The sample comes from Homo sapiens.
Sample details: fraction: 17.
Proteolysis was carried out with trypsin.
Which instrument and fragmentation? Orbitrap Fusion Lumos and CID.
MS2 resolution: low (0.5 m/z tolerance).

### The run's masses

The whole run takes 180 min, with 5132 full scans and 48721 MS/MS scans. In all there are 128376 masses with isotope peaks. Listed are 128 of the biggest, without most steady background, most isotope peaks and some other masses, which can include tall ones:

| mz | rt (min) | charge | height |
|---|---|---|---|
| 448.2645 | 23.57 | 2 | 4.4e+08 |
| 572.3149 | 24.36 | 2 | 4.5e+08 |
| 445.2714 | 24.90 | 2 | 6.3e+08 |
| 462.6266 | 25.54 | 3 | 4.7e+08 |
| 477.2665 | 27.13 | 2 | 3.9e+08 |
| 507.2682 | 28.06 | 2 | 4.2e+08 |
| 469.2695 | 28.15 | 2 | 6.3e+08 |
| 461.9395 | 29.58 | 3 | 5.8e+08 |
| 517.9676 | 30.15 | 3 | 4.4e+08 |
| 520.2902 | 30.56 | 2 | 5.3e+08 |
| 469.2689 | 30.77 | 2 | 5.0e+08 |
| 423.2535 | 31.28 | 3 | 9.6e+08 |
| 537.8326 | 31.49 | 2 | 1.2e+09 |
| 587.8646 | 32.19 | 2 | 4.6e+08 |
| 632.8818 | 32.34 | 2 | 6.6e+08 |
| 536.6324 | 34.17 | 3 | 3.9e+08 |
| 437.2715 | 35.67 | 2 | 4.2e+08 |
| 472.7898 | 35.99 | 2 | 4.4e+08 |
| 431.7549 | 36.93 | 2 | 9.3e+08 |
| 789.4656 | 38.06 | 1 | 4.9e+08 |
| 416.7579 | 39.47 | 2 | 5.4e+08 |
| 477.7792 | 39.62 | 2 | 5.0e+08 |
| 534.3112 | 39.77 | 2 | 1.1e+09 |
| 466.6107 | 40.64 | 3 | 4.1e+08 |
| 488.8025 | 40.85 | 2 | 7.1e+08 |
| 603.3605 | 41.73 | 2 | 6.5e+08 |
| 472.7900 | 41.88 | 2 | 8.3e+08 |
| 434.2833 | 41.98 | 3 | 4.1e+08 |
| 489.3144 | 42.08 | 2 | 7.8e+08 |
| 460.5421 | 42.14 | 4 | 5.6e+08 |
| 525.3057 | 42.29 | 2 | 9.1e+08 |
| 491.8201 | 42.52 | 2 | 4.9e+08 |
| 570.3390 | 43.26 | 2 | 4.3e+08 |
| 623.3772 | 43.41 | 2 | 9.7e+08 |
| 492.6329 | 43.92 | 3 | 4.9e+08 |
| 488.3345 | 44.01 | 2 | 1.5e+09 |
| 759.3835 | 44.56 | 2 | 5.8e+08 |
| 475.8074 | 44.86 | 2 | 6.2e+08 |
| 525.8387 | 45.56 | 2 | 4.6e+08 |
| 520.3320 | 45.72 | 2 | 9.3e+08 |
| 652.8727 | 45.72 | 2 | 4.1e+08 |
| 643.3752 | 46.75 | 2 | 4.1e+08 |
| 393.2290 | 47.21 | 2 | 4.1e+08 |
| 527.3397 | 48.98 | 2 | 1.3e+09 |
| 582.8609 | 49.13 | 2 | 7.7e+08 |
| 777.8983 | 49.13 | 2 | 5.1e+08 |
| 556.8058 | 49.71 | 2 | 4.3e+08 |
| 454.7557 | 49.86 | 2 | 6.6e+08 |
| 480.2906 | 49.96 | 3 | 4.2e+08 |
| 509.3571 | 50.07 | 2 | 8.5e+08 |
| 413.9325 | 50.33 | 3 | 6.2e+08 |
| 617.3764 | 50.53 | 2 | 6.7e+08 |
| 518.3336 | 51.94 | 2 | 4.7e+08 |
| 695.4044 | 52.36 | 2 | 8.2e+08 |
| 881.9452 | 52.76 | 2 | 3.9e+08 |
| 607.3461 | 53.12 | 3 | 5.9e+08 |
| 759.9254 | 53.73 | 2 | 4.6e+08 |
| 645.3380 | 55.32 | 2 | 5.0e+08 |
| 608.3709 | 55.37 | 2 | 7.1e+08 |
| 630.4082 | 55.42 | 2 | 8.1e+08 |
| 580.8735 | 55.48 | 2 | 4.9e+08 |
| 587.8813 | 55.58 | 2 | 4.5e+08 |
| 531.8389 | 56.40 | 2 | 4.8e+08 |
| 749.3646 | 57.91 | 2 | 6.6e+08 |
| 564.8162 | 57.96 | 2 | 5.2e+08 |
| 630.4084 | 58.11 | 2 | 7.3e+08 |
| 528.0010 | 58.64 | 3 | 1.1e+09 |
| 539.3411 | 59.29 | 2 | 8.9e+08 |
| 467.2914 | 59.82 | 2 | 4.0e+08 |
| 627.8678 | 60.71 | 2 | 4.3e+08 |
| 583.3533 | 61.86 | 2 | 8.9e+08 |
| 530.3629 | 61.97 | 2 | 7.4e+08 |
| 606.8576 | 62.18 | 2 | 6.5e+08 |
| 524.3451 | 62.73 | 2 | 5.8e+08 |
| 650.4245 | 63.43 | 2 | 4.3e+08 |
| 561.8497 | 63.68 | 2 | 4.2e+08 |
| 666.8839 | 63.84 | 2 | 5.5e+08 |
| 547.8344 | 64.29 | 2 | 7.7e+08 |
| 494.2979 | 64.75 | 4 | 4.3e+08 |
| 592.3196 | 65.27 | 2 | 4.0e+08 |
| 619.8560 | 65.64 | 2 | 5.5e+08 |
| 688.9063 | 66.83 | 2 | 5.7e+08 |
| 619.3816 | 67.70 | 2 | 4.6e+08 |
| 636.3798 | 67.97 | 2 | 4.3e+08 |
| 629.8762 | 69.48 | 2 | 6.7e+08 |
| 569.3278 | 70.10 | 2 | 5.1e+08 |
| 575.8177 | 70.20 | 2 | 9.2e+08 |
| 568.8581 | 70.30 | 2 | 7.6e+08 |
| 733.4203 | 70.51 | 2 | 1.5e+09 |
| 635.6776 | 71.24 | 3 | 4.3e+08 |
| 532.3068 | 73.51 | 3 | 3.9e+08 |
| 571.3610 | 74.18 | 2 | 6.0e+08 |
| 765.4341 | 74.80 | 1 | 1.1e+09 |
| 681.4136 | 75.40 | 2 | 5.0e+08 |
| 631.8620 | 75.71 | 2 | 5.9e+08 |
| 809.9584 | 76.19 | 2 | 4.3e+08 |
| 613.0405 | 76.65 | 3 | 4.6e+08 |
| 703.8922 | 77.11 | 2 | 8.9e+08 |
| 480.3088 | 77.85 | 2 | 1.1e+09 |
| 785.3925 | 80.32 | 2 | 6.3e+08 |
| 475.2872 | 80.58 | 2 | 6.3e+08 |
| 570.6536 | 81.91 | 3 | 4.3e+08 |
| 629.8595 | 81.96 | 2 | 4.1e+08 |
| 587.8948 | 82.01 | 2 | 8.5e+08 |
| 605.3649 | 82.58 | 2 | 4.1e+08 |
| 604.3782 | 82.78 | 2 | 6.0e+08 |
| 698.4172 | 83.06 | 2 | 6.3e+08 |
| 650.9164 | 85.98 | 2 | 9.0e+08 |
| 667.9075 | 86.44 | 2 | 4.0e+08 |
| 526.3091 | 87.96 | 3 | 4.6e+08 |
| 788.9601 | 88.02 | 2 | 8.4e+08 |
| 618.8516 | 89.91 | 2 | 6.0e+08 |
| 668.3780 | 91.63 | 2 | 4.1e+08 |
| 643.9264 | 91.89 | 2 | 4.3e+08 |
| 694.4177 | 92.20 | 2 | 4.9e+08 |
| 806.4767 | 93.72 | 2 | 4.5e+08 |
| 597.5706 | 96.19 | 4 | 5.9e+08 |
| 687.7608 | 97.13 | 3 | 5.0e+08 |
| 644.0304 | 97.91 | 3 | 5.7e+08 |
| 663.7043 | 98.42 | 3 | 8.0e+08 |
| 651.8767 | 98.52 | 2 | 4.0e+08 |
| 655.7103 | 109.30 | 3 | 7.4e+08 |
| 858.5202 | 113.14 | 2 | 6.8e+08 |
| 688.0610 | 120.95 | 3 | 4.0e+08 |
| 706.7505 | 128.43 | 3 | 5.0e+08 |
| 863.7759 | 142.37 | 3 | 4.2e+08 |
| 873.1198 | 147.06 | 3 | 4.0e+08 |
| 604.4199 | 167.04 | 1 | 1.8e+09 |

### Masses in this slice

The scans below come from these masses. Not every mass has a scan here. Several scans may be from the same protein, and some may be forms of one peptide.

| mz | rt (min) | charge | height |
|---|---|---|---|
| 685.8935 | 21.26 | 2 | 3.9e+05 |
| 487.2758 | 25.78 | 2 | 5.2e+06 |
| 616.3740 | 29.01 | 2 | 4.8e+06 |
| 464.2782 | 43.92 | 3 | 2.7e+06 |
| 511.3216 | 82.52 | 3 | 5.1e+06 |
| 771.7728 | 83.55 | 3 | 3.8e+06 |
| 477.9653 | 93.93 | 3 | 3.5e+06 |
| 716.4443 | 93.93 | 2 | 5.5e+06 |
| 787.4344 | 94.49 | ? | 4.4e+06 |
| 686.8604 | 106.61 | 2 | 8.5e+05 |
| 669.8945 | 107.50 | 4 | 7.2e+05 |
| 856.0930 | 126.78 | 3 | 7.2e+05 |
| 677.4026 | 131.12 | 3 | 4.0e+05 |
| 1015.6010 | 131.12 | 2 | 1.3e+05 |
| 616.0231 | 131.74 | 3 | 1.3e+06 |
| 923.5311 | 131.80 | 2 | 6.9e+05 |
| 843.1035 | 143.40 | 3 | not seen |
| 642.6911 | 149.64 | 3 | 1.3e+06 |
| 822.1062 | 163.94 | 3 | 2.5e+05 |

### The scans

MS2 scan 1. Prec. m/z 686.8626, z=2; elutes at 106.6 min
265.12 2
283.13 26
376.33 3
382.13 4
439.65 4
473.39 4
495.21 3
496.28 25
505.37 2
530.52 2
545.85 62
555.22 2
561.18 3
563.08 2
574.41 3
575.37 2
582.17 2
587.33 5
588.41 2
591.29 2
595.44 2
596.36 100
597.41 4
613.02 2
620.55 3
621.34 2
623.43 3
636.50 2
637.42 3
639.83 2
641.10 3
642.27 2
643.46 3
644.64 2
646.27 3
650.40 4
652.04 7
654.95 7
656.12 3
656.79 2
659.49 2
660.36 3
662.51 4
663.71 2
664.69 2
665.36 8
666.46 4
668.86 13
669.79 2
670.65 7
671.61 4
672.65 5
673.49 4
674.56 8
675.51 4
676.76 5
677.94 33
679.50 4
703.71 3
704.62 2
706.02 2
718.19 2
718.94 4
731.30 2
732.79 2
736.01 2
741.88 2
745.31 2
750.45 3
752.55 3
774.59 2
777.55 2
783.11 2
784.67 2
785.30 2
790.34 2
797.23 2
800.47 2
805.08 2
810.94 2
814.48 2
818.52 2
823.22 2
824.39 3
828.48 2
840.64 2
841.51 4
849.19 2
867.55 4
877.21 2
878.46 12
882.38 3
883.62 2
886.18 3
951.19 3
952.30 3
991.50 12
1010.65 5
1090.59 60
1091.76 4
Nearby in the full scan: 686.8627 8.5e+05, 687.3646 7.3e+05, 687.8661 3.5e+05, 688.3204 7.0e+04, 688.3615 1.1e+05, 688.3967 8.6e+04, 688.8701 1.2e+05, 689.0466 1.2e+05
Putative peptide: no reliable match

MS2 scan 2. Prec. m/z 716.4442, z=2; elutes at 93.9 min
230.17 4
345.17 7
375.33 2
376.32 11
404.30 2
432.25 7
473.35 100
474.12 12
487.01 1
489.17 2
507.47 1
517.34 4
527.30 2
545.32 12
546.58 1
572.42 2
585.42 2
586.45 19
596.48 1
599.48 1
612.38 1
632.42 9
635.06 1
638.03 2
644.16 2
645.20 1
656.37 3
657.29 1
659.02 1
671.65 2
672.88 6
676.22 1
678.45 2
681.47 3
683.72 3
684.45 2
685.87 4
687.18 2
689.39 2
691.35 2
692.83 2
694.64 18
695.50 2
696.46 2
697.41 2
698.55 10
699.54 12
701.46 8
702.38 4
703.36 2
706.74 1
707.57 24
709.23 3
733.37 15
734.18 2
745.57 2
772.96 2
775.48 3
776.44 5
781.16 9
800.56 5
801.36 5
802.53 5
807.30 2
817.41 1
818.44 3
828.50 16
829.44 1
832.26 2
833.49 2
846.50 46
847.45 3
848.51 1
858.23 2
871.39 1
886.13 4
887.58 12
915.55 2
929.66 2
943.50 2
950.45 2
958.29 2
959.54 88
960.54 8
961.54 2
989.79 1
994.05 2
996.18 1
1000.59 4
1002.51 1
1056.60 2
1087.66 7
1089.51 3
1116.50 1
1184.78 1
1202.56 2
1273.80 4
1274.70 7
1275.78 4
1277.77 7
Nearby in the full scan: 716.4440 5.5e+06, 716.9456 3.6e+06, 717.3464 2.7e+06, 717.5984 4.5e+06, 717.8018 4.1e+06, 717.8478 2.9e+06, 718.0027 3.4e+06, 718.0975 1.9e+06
Putative peptide: [TMT6plex]-DSLSTLIPK[TMT6plex] (prob. 0.99)
Assignments:
345.17	b1
376.32	y1
404.30	a2
432.25	b2
473.35	y2
517.34	a3
545.32	b3
586.45	y3
632.42	b4
681.47	y4-H2O
699.54	y4
707.57	p-H2O²⁺
733.37	b5
734.18	b5 M+1
800.56	y5
828.50	b6-H2O
829.44	b6-H2O M+1
846.50	b6
847.45	b6 M+1
887.58	y6
959.54	b7
960.54	b7 M+1
1000.59	y7
1087.66	y8

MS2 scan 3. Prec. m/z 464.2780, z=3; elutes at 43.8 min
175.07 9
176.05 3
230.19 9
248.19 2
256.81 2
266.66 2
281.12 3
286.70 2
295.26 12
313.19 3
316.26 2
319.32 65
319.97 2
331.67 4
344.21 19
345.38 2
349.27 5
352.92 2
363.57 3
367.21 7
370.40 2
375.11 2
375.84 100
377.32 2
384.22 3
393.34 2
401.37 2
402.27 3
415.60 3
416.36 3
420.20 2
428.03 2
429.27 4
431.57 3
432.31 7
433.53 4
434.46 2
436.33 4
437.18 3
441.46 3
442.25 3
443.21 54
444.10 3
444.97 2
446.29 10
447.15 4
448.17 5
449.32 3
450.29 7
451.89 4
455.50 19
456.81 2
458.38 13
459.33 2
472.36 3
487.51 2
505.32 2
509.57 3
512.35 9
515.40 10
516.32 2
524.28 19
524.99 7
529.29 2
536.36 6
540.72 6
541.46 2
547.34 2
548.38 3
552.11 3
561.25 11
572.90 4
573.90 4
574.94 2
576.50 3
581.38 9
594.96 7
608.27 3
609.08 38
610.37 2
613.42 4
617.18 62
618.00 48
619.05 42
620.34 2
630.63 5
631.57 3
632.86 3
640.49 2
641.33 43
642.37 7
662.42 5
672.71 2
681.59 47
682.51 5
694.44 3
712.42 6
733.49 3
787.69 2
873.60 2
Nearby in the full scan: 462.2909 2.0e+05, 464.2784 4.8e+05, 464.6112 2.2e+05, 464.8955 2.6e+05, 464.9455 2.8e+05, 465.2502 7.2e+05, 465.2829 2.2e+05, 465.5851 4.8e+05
Putative peptide: [TMT6plex]-NPAEAFK[TMT6plex]R (prob. 0.98)
Assignments:
175.07	y1
344.21	b1
375.84	y4²⁺
458.38	p-H2O³⁺
512.35	b3
515.40	y2-NH3 or y7-H2O²⁺
524.28	y7²⁺
609.08	b7²⁺
641.33	b4
642.37	b4 M+1
712.42	b5

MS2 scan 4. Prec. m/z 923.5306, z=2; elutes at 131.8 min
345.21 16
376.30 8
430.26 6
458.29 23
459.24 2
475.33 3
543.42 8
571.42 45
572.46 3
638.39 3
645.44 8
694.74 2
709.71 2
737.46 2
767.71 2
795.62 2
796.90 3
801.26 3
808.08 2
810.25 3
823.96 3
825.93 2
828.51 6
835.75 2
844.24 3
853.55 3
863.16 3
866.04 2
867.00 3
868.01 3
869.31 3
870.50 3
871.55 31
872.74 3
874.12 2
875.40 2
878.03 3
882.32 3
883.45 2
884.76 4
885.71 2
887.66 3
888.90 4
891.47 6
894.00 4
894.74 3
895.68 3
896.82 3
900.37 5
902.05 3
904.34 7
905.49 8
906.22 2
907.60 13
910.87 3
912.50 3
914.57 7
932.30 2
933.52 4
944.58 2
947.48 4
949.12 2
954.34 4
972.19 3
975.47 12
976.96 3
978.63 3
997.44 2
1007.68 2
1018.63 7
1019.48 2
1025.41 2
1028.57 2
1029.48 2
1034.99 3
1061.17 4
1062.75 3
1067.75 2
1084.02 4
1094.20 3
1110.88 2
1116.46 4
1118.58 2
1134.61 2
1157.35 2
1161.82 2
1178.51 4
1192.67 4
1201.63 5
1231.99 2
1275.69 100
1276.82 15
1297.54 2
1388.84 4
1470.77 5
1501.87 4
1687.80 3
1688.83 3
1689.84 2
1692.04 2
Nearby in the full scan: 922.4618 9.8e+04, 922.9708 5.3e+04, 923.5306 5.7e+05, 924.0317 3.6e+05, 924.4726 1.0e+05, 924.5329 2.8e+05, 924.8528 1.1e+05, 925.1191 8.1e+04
Putative peptide: [TMT6plex]-DLLPC[Carbamidomethyl]FPEGLVK[TMT6plex] (prob. 0.99)
Assignments:
345.21	b1
376.30	y1
430.26	a2
458.29	b2
459.24	b2 M+1
475.33	y2
543.42	a3
571.42	b3
572.46	b3 M+1
638.39	y9²⁺
645.44	y4
828.51	b5
853.55	y6-H2O
871.55	y6
872.74	y6 M+1
947.48	a6
975.47	b6
1018.63	y7
1019.48	y7 M+1
1201.63	b8
1275.69	y9
1276.82	y9 M+1
1388.84	y10
1470.77	b11
1501.87	y11

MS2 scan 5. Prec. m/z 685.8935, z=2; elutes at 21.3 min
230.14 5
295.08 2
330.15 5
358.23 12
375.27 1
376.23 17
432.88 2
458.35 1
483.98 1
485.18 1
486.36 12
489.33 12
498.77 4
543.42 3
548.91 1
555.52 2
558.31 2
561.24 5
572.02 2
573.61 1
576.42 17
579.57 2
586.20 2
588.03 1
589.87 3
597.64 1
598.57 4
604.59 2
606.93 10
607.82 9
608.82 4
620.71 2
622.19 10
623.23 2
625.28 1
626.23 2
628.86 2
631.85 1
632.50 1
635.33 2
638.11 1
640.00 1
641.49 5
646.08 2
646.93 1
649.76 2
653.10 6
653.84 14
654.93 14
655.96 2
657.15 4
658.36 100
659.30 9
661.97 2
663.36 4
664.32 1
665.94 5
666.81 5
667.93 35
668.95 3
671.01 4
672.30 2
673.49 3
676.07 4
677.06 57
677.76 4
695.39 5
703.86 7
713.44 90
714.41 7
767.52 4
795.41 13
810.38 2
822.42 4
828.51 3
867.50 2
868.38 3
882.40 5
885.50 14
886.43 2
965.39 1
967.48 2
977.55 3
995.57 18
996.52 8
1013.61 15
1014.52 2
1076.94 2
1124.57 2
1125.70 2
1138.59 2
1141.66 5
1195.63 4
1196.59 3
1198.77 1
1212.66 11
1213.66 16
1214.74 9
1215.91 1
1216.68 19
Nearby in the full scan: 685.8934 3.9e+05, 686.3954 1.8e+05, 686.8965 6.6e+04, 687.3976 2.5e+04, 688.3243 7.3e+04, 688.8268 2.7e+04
Putative peptide: [TMT6plex]-QQGDHSLK[TMT6plex] (prob. 0.99)
Assignments:
330.15	a1
358.23	b1
376.23	y1
486.36	b2
489.33	y2
543.42	b3
576.42	y3
658.36	b4
659.30	b4 M+1
677.06	p-H2O²⁺
695.39	y4-H2O
713.44	y4
714.41	y4 M+1
795.41	b5
828.51	y5
882.40	b6
885.50	y6
886.43	y6 M+1
967.48	a7
977.55	b7-H2O
995.57	b7
1013.61	y7
1014.52	y7 M+1

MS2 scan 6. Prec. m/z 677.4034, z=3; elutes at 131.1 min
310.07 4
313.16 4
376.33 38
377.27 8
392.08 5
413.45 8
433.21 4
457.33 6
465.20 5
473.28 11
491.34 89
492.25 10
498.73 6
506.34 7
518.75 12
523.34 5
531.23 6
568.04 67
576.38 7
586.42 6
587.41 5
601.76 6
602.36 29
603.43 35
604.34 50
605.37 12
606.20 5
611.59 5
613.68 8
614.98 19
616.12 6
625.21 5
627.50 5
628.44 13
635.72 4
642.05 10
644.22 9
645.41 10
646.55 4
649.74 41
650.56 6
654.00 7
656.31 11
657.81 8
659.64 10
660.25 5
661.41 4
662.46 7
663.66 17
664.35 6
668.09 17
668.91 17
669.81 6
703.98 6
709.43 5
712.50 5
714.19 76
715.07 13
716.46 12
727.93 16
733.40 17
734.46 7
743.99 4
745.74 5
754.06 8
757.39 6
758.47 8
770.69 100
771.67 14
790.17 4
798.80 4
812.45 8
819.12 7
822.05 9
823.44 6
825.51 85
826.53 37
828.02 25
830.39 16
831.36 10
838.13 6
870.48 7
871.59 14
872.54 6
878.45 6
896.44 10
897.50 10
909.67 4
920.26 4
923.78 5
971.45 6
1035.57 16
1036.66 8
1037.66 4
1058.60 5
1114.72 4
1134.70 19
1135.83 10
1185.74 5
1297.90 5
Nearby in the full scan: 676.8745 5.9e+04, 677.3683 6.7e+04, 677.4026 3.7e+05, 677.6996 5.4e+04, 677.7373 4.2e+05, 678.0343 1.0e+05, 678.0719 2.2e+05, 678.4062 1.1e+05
Putative peptide: [TMT6plex]-NLPTGIPIVYELDK[TMT6plex] (prob. 0.99)
Assignments:
376.33	y1
377.27	y1 M+1
457.33	b2
473.28	y2-H2O
491.34	y2
492.25	y2 M+1
518.75	b8²⁺
568.04	b9²⁺
586.42	y3-H2O
603.43	y8²⁺
604.34	y3
605.37	y3 M+1
649.74	b10²⁺
712.50	b5
714.19	b11²⁺
716.46	y4-NH3
733.40	y4
734.46	y4 M+1
770.69	b12²⁺
825.51	b6
826.53	b6 M+1
828.02	b13²⁺
878.45	y5-H2O
896.44	y5
1035.57	b8
1036.66	b8 M+1
1134.70	b9
1135.83	b9 M+1
1297.90	b10

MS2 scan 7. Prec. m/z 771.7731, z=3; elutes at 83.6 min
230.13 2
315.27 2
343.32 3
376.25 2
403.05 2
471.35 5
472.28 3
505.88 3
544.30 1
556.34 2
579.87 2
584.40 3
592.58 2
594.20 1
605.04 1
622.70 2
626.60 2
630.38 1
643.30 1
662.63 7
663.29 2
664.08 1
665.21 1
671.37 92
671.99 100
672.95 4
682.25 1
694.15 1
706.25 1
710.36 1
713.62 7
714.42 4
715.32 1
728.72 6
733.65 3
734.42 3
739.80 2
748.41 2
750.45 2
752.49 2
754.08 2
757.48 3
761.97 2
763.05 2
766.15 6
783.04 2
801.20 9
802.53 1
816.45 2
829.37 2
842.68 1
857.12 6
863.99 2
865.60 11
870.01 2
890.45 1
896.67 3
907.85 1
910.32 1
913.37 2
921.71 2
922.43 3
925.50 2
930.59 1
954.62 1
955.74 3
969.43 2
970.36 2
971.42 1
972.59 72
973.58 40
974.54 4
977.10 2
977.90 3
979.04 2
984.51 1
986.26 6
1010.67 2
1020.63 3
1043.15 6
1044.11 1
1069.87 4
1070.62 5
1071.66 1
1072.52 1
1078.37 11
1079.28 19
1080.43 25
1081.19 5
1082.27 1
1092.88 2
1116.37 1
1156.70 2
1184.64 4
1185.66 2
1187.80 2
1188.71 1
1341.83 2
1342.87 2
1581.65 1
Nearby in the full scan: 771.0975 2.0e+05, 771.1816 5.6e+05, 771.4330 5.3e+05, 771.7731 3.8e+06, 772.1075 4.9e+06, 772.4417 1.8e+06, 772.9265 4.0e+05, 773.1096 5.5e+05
Putative peptide: [TMT6plex]-LQIEGSDPSFNYK[TMT6plex]K[TMT6plex] (prob. 0.99)
Assignments:
315.27	a1
343.32	b1
376.25	y1
471.35	b2
505.88	y4²⁺
584.40	b3
671.37	y7²⁺
713.62	b4
733.65	y2
801.20	y10²⁺
865.60	y11²⁺
896.67	y3
972.59	b7
973.58	b7 M+1
977.10	y13-H2O²⁺
986.26	y13²⁺
1010.67	y4
1341.83	y7
1342.87	y7 M+1

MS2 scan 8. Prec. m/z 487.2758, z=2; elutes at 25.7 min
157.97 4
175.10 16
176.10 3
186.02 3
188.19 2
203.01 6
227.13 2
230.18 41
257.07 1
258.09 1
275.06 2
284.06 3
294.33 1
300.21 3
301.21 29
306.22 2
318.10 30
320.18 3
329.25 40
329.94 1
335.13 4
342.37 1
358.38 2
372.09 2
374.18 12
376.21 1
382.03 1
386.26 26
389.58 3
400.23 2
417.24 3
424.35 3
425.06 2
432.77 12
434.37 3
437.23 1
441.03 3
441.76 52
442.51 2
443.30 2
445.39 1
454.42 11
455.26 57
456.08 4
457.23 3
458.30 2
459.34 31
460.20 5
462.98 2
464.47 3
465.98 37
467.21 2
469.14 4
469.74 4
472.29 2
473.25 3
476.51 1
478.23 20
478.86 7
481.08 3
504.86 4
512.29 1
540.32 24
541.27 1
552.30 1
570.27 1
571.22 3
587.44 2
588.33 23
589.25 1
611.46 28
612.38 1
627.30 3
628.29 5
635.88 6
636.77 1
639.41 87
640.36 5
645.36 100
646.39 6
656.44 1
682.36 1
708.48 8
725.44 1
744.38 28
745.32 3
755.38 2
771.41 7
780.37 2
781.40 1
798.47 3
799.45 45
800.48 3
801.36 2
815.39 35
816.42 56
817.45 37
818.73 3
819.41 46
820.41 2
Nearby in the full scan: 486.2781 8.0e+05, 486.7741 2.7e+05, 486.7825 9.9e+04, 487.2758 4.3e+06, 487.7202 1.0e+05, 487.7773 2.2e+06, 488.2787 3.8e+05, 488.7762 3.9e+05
Putative peptide: [TMT6plex]-VGPGVC[Carbamidomethyl]R (prob. 0.95)
Assignments:
175.10	y1
301.21	a1
318.10	y2-NH3
329.25	b1
335.13	y2
386.26	b2
417.24	y3-NH3
434.37	y3
455.26	a3
473.25	y4-H2O
478.23	p-H2O²⁺
540.32	b4
541.27	b4 M+1
588.33	y5
589.25	y5 M+1
611.46	a5
627.30	y6-H2O
628.29	y6-NH3
639.41	b5
640.36	b5 M+1
645.36	y6
646.39	y6 M+1
771.41	a6
799.45	b6
800.48	b6 M+1

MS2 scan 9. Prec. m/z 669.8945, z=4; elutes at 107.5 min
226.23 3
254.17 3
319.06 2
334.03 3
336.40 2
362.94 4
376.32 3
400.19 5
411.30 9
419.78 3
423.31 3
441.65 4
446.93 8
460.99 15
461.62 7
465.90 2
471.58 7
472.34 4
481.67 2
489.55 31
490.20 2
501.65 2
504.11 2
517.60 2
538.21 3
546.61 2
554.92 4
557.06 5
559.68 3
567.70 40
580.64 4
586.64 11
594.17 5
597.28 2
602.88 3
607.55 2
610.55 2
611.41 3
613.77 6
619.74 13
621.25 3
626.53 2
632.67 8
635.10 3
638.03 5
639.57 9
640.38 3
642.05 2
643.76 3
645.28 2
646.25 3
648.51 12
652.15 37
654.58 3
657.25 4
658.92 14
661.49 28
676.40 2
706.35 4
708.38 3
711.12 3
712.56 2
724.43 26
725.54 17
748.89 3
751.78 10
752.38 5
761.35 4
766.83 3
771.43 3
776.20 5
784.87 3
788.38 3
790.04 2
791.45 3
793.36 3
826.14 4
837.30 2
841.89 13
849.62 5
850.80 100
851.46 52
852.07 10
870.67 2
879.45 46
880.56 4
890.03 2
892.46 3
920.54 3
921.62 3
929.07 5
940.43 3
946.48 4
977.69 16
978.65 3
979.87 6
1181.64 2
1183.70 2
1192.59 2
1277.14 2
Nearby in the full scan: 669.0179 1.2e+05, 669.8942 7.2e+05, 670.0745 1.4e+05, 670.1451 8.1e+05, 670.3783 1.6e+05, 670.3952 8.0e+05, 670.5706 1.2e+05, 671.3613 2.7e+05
Putative peptide: [TMT6plex]-VAAPVGPVGPTPTVLPMGAPVPR[Methyl]PR (prob. 0.35)
Assignments:
411.30	b7²⁺
460.99	b8²⁺
489.55	b9²⁺
567.70	y16³⁺
586.64	y17³⁺
619.74	y18³⁺
639.57	a5
652.15	y19³⁺ or y12²⁺
724.43	b6
751.78	y14²⁺
841.89	b16²⁺ or y16-H2O²⁺
850.80	y16²⁺
879.45	y17²⁺
977.69	b9
978.65	b9 M+1

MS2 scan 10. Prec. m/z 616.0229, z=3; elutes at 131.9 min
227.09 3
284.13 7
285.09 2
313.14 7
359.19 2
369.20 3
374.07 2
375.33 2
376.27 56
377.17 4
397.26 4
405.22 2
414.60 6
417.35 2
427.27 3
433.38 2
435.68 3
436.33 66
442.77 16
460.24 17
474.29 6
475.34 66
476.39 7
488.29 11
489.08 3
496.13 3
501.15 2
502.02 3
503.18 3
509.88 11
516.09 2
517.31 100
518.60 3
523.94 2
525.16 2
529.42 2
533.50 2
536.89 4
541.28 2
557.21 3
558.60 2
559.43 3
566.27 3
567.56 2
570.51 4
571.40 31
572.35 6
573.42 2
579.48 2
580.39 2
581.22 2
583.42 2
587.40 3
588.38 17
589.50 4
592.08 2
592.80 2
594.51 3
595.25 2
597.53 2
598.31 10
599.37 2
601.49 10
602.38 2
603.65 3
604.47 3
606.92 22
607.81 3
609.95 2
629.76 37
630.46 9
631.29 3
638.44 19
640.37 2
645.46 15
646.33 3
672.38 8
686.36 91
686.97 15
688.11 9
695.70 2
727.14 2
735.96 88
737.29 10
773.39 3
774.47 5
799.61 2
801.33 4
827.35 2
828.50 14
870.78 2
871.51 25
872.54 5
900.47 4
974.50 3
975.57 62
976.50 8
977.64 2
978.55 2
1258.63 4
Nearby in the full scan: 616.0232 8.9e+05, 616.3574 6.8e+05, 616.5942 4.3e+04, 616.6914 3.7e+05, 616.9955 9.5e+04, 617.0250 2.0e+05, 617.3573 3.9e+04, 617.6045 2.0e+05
The same neutral mass as scan 4, in a different charge state and at about the same time. Shared peaks include that scan's b3, b5, b6, y1, y2, y4, y6 and y9²⁺.
Putative peptide: [TMT6plex]-DLLPC[Carbamidomethyl]FPEGLVK[TMT6plex] (prob. 0.99)
Assignments:
376.27	y1
377.17	y1 M+1
436.33	y6²⁺
475.34	y2
476.39	y2 M+1
488.29	b6²⁺
509.88	y7²⁺
536.89	b7²⁺
571.40	b3
572.35	b3 M+1
588.38	y3
589.50	y3 M+1
601.49	b8²⁺
629.76	b9²⁺
638.44	y9²⁺
645.46	y4
646.33	y4 M+1
686.36	b10²⁺
735.96	b11²⁺
774.47	y5
828.50	b5
871.51	y6
872.54	y6 M+1
975.57	b6
976.50	b6 M+1
1258.63	b9

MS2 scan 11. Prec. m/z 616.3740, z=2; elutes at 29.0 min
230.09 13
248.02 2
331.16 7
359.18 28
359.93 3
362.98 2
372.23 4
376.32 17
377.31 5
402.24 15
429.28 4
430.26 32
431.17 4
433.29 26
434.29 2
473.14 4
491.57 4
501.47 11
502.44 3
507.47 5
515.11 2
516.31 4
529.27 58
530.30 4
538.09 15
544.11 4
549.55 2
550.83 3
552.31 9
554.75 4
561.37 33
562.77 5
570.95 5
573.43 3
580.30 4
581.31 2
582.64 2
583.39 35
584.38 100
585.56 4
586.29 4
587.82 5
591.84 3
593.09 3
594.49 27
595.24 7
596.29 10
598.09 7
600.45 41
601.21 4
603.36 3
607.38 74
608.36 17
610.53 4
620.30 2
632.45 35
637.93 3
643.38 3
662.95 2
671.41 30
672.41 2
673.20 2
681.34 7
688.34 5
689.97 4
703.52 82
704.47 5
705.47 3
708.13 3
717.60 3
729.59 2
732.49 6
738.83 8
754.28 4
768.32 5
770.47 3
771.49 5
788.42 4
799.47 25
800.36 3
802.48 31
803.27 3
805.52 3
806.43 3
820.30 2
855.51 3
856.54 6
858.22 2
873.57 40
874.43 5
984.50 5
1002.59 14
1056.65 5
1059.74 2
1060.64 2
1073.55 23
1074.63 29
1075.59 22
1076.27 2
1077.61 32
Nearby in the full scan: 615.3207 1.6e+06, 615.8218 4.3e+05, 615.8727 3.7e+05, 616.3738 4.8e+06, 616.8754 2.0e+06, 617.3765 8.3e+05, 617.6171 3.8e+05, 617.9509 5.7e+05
Putative peptide: [TMT6plex]-EAVAAQGK[TMT6plex] (prob. 0.99)
Assignments:
331.16	a1
359.18	b1
376.32	y1
377.31	y1 M+1
402.24	a2
430.26	b2
431.17	b2 M+1
433.29	y2
434.29	y2 M+1
501.47	a3
529.27	b3
530.30	b3 M+1
561.37	y3
600.45	b4
607.38	p-H2O²⁺
632.45	y4
671.41	b5
672.41	b5 M+1
703.52	y5
704.47	y5 M+1
771.49	a6
799.47	b6
800.36	b6 M+1
802.48	y6
873.57	y7
874.43	y7 M+1

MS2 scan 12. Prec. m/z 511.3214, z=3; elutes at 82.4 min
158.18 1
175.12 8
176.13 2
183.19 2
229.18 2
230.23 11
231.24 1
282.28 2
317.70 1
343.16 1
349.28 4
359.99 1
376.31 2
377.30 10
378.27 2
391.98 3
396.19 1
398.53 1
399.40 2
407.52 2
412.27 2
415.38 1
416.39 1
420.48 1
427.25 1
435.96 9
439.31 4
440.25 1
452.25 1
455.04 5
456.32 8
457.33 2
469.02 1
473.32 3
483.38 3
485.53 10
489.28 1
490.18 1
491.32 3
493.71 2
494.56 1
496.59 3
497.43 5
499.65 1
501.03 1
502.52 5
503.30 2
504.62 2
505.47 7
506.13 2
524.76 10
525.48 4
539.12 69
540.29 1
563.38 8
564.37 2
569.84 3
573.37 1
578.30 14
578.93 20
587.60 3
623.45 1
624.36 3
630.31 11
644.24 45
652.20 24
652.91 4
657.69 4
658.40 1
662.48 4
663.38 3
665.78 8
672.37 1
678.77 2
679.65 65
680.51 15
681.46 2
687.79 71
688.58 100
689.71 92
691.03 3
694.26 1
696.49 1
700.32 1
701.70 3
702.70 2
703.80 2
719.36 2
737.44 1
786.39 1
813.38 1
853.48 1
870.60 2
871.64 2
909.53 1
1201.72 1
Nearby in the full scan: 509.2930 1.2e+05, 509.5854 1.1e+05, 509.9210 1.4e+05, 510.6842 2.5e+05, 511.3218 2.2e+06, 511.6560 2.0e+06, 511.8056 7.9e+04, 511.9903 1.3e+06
Putative peptide: [TMT6plex]-FWVGK[TMT6plex]PIAR (prob. 0.99)
Assignments:
175.12	y1
349.28	a1
377.30	b1
378.27	b1 M+1
407.52	y5²⁺
435.96	y6²⁺
439.31	y4-NH3
440.25	y4-NH3 M+1
456.32	y4
457.33	y4 M+1
485.53	y7²⁺
505.47	p-H2O³⁺
539.12	b5²⁺
563.38	b2
564.37	b2 M+1
578.30	y8²⁺ or b6-H2O²⁺
587.60	b6²⁺
644.24	b7²⁺
662.48	b3
679.65	b8²⁺
870.60	y6

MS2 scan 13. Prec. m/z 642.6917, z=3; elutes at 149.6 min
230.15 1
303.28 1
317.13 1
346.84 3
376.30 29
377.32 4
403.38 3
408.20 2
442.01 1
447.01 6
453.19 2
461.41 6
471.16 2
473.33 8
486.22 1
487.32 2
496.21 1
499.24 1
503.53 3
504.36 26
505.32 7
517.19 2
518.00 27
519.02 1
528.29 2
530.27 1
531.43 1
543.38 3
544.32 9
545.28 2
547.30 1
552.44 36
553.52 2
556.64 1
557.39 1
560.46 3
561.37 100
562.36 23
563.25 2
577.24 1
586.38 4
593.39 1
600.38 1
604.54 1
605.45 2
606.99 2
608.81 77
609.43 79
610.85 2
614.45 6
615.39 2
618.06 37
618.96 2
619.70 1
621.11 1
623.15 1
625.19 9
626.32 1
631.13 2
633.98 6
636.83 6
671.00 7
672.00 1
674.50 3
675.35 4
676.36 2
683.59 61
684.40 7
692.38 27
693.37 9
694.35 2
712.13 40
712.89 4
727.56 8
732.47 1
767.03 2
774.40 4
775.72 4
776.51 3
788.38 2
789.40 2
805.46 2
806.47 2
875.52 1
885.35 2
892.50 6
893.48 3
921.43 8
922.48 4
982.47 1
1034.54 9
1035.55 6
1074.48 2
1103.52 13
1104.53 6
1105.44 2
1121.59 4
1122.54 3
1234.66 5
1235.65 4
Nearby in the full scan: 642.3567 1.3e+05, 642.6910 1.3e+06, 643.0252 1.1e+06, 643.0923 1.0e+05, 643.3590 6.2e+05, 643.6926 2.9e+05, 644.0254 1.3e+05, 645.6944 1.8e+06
Putative peptide: [TMT6plex]-GIMDQFISLMGQK[TMT6plex] (prob. 0.99)
Assignments:
346.84	y4²⁺
376.30	y1
377.32	y1 M+1
403.38	y5²⁺
447.01	y6²⁺
461.41	b6²⁺
503.53	y7²⁺
504.36	y2
505.32	y2 M+1
518.00	b7²⁺
543.38	y3-H2O
544.32	y3-NH3
545.28	y3-NH3 M+1
552.44	b8-H2O²⁺
561.37	y3
562.36	y3 M+1
608.81	b9-H2O²⁺
618.06	b9²⁺
675.35	y4-NH3
676.36	y4-NH3 M+1
683.59	b10²⁺
692.38	y4
693.37	y4 M+1
712.13	b11²⁺
774.40	b5
805.46	y5
892.50	y6
893.48	y6 M+1
921.43	b6
922.48	b6 M+1
1034.54	b7
1035.55	b7 M+1
1103.52	b8-H2O
1121.59	b8
1122.54	b8 M+1
1234.66	b9
1235.65	b9 M+1

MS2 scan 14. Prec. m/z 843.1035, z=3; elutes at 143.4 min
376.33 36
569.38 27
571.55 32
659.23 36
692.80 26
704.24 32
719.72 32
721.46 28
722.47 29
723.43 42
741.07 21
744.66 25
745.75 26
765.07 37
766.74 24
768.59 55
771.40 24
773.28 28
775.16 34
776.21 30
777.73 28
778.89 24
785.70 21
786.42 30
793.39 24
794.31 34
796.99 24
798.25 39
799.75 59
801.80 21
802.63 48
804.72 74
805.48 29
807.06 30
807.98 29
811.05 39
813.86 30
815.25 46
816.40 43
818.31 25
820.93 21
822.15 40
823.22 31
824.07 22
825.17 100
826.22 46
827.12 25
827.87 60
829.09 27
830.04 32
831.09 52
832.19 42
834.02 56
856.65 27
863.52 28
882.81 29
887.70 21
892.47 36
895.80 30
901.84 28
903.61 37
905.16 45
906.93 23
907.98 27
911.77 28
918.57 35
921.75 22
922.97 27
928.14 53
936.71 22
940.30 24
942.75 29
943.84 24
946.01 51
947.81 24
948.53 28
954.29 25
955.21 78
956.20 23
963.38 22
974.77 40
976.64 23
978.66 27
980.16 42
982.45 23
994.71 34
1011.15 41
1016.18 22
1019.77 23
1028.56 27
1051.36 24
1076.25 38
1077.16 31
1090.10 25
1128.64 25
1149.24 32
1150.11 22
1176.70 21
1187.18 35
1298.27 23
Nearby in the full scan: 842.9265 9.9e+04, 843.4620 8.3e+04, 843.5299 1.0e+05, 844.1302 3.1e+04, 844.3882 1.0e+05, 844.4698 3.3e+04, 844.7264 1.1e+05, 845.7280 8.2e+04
Putative peptide: no peptide assigned

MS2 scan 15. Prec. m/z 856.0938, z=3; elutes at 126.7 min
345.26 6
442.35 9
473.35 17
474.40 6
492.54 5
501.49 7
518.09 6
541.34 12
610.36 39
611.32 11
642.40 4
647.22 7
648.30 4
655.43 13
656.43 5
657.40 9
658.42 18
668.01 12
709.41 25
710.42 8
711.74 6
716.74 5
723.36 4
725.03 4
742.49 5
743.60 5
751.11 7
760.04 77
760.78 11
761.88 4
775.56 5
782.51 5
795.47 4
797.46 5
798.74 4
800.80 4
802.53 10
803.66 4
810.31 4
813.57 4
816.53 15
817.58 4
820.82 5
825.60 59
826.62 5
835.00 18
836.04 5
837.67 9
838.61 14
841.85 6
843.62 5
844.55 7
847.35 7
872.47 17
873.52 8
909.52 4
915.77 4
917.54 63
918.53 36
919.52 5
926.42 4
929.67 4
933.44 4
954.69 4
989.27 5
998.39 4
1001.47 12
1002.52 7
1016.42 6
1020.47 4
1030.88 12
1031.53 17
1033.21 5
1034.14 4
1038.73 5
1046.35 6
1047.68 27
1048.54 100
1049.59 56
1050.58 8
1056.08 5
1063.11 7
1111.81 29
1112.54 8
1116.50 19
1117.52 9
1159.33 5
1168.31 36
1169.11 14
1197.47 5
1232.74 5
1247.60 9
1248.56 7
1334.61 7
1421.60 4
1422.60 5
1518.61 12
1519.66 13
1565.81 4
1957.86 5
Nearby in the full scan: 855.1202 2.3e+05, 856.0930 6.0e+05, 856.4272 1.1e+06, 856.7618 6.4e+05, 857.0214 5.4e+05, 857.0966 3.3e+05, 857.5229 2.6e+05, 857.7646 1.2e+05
Putative peptide: [TMT6plex]-LVVNFDMPSSMDEYVHQIGR (prob. 0.99)
Assignments:
345.26	y3
442.35	b2
473.35	y4
474.40	y4 M+1
541.34	b3
610.36	y5
611.32	y5 M+1
655.43	b4
656.43	b4 M+1
668.01	y11²⁺
709.41	y6
710.42	y6 M+1
760.04	y13²⁺
802.53	b5
803.66	b5 M+1
816.53	y14-H2O²⁺
825.60	y14²⁺
872.47	y7
873.52	y7 M+1
917.54	b6
918.53	b6 M+1
1001.47	y8
1002.52	y8 M+1
1031.53	b7-NH3
1047.68	b16²⁺
1048.54	b7
1049.59	b7 M+1
1063.11	y18²⁺
1111.81	b17²⁺
1112.54	y19²⁺
1116.50	y9
1117.52	y9 M+1
1168.31	b18²⁺
1232.74	b9
1247.60	y10
1248.56	y10 M+1
1334.61	y11
1421.60	y12
1422.60	y12 M+1
1518.61	y13
1519.66	y13 M+1
1565.81	b12

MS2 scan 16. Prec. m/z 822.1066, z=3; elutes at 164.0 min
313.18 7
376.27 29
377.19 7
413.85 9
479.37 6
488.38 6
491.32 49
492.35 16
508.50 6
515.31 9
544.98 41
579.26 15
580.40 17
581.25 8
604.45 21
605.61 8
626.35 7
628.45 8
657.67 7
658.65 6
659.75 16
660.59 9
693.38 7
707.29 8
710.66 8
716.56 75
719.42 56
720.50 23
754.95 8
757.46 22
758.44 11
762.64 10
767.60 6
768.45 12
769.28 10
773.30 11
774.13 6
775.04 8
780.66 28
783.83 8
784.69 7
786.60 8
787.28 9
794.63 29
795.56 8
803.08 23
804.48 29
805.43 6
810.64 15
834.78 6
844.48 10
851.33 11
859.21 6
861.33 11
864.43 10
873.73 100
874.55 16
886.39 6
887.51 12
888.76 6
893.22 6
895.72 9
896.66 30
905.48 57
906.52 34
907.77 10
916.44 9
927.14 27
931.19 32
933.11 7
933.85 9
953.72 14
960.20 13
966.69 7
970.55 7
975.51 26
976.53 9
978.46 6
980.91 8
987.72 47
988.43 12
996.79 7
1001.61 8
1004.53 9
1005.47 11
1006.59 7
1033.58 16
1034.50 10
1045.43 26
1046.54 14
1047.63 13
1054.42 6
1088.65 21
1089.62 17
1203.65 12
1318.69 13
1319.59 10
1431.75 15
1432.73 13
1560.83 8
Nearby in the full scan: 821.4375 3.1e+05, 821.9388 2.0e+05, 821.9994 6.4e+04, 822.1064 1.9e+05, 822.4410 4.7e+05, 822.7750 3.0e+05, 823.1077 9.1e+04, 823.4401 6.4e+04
Putative peptide: [TMT6plex]-VSVLESMIDDLQWDIDK[TMT6plex] (prob. 0.99)
Assignments:
376.27	y1
377.19	y1 M+1
491.32	y2
492.35	y2 M+1
515.31	b3
544.98	b8²⁺
604.45	y3
605.61	y3 M+1
628.45	b4
716.56	b11²⁺
719.42	y4
720.50	y4 M+1
757.46	b5
758.44	b5 M+1
780.66	b12²⁺
844.48	b6
864.43	b13-H2O²⁺
873.73	b13²⁺
887.51	y5-H2O
905.48	y5
906.52	y5 M+1
931.19	b14²⁺
966.69	y14-H2O²⁺
975.51	b7 or y14²⁺
987.72	b15²⁺
1033.58	y6
1034.50	y6 M+1
1088.65	b8
1089.62	b8 M+1
1203.65	b9
1318.69	b10
1319.59	b10 M+1
1431.75	b11
1432.73	b11 M+1

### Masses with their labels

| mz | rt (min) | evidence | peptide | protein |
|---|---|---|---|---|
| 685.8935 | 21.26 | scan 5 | [TMT6plex]-QQGDHSLK[TMT6plex] | SF3B2 |
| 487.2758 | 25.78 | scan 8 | [TMT6plex]-VGPGVC[Carbamidomethyl]R | WDR74 |
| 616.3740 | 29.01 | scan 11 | [TMT6plex]-EAVAAQGK[TMT6plex] | PGAM1 (or a close relative) |
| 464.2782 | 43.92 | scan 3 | [TMT6plex]-NPAEAFK[TMT6plex]R | ANKRD50 |
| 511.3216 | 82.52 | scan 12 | [TMT6plex]-FWVGK[TMT6plex]PIAR | TRIM26 |
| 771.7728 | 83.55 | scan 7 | [TMT6plex]-LQIEGSDPSFNYK[TMT6plex]K[TMT6plex] | ANKRD50 |
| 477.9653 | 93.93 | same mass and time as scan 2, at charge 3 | [TMT6plex]-DSLSTLIPK[TMT6plex] | ANKRD50 |
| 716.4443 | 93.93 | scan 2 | [TMT6plex]-DSLSTLIPK[TMT6plex] | ANKRD50 |
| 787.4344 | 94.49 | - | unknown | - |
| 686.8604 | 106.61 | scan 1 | unknown | - |
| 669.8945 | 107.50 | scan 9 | [TMT6plex]-VAAPVGPVGPTPTVLPMGAPVPR[Methyl]PR (only a guess) | SF3B2, if the peptide is right |
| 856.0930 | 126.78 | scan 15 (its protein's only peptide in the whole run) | [TMT6plex]-LVVNFDMPSSMDEYVHQIGR | DDX59 (rests on one peptide) |
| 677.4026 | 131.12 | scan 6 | [TMT6plex]-NLPTGIPIVYELDK[TMT6plex] | PGAM1 (or a close relative) |
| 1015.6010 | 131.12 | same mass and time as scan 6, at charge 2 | [TMT6plex]-NLPTGIPIVYELDK[TMT6plex] | PGAM1 (or a close relative) |
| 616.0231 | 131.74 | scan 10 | [TMT6plex]-DLLPC[Carbamidomethyl]FPEGLVK[TMT6plex] | RRP12 |
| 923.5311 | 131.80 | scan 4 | [TMT6plex]-DLLPC[Carbamidomethyl]FPEGLVK[TMT6plex] | RRP12 |
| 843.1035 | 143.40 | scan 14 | unknown | - |
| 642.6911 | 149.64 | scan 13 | [TMT6plex]-GIMDQFISLMGQK[TMT6plex] | GALK1 |
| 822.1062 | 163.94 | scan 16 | [TMT6plex]-VSVLESMIDDLQWDIDK[TMT6plex] | RNF20 |

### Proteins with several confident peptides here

- Scans 2, 3 and 7: 3 peptides of Ankyrin repeat domain-containing protein 50 (ANKRD50, Q9ULJ7). These scans cover residues 164-171, 484-492 and 1412-1425 of its 1429 residues.
- Scans 6 and 11: 2 peptides of Phosphoglycerate mutase 1 (PGAM1, P18669). These scans cover residues 209-222 and 244-251 of its 254 residues. Each could also come from a close relative.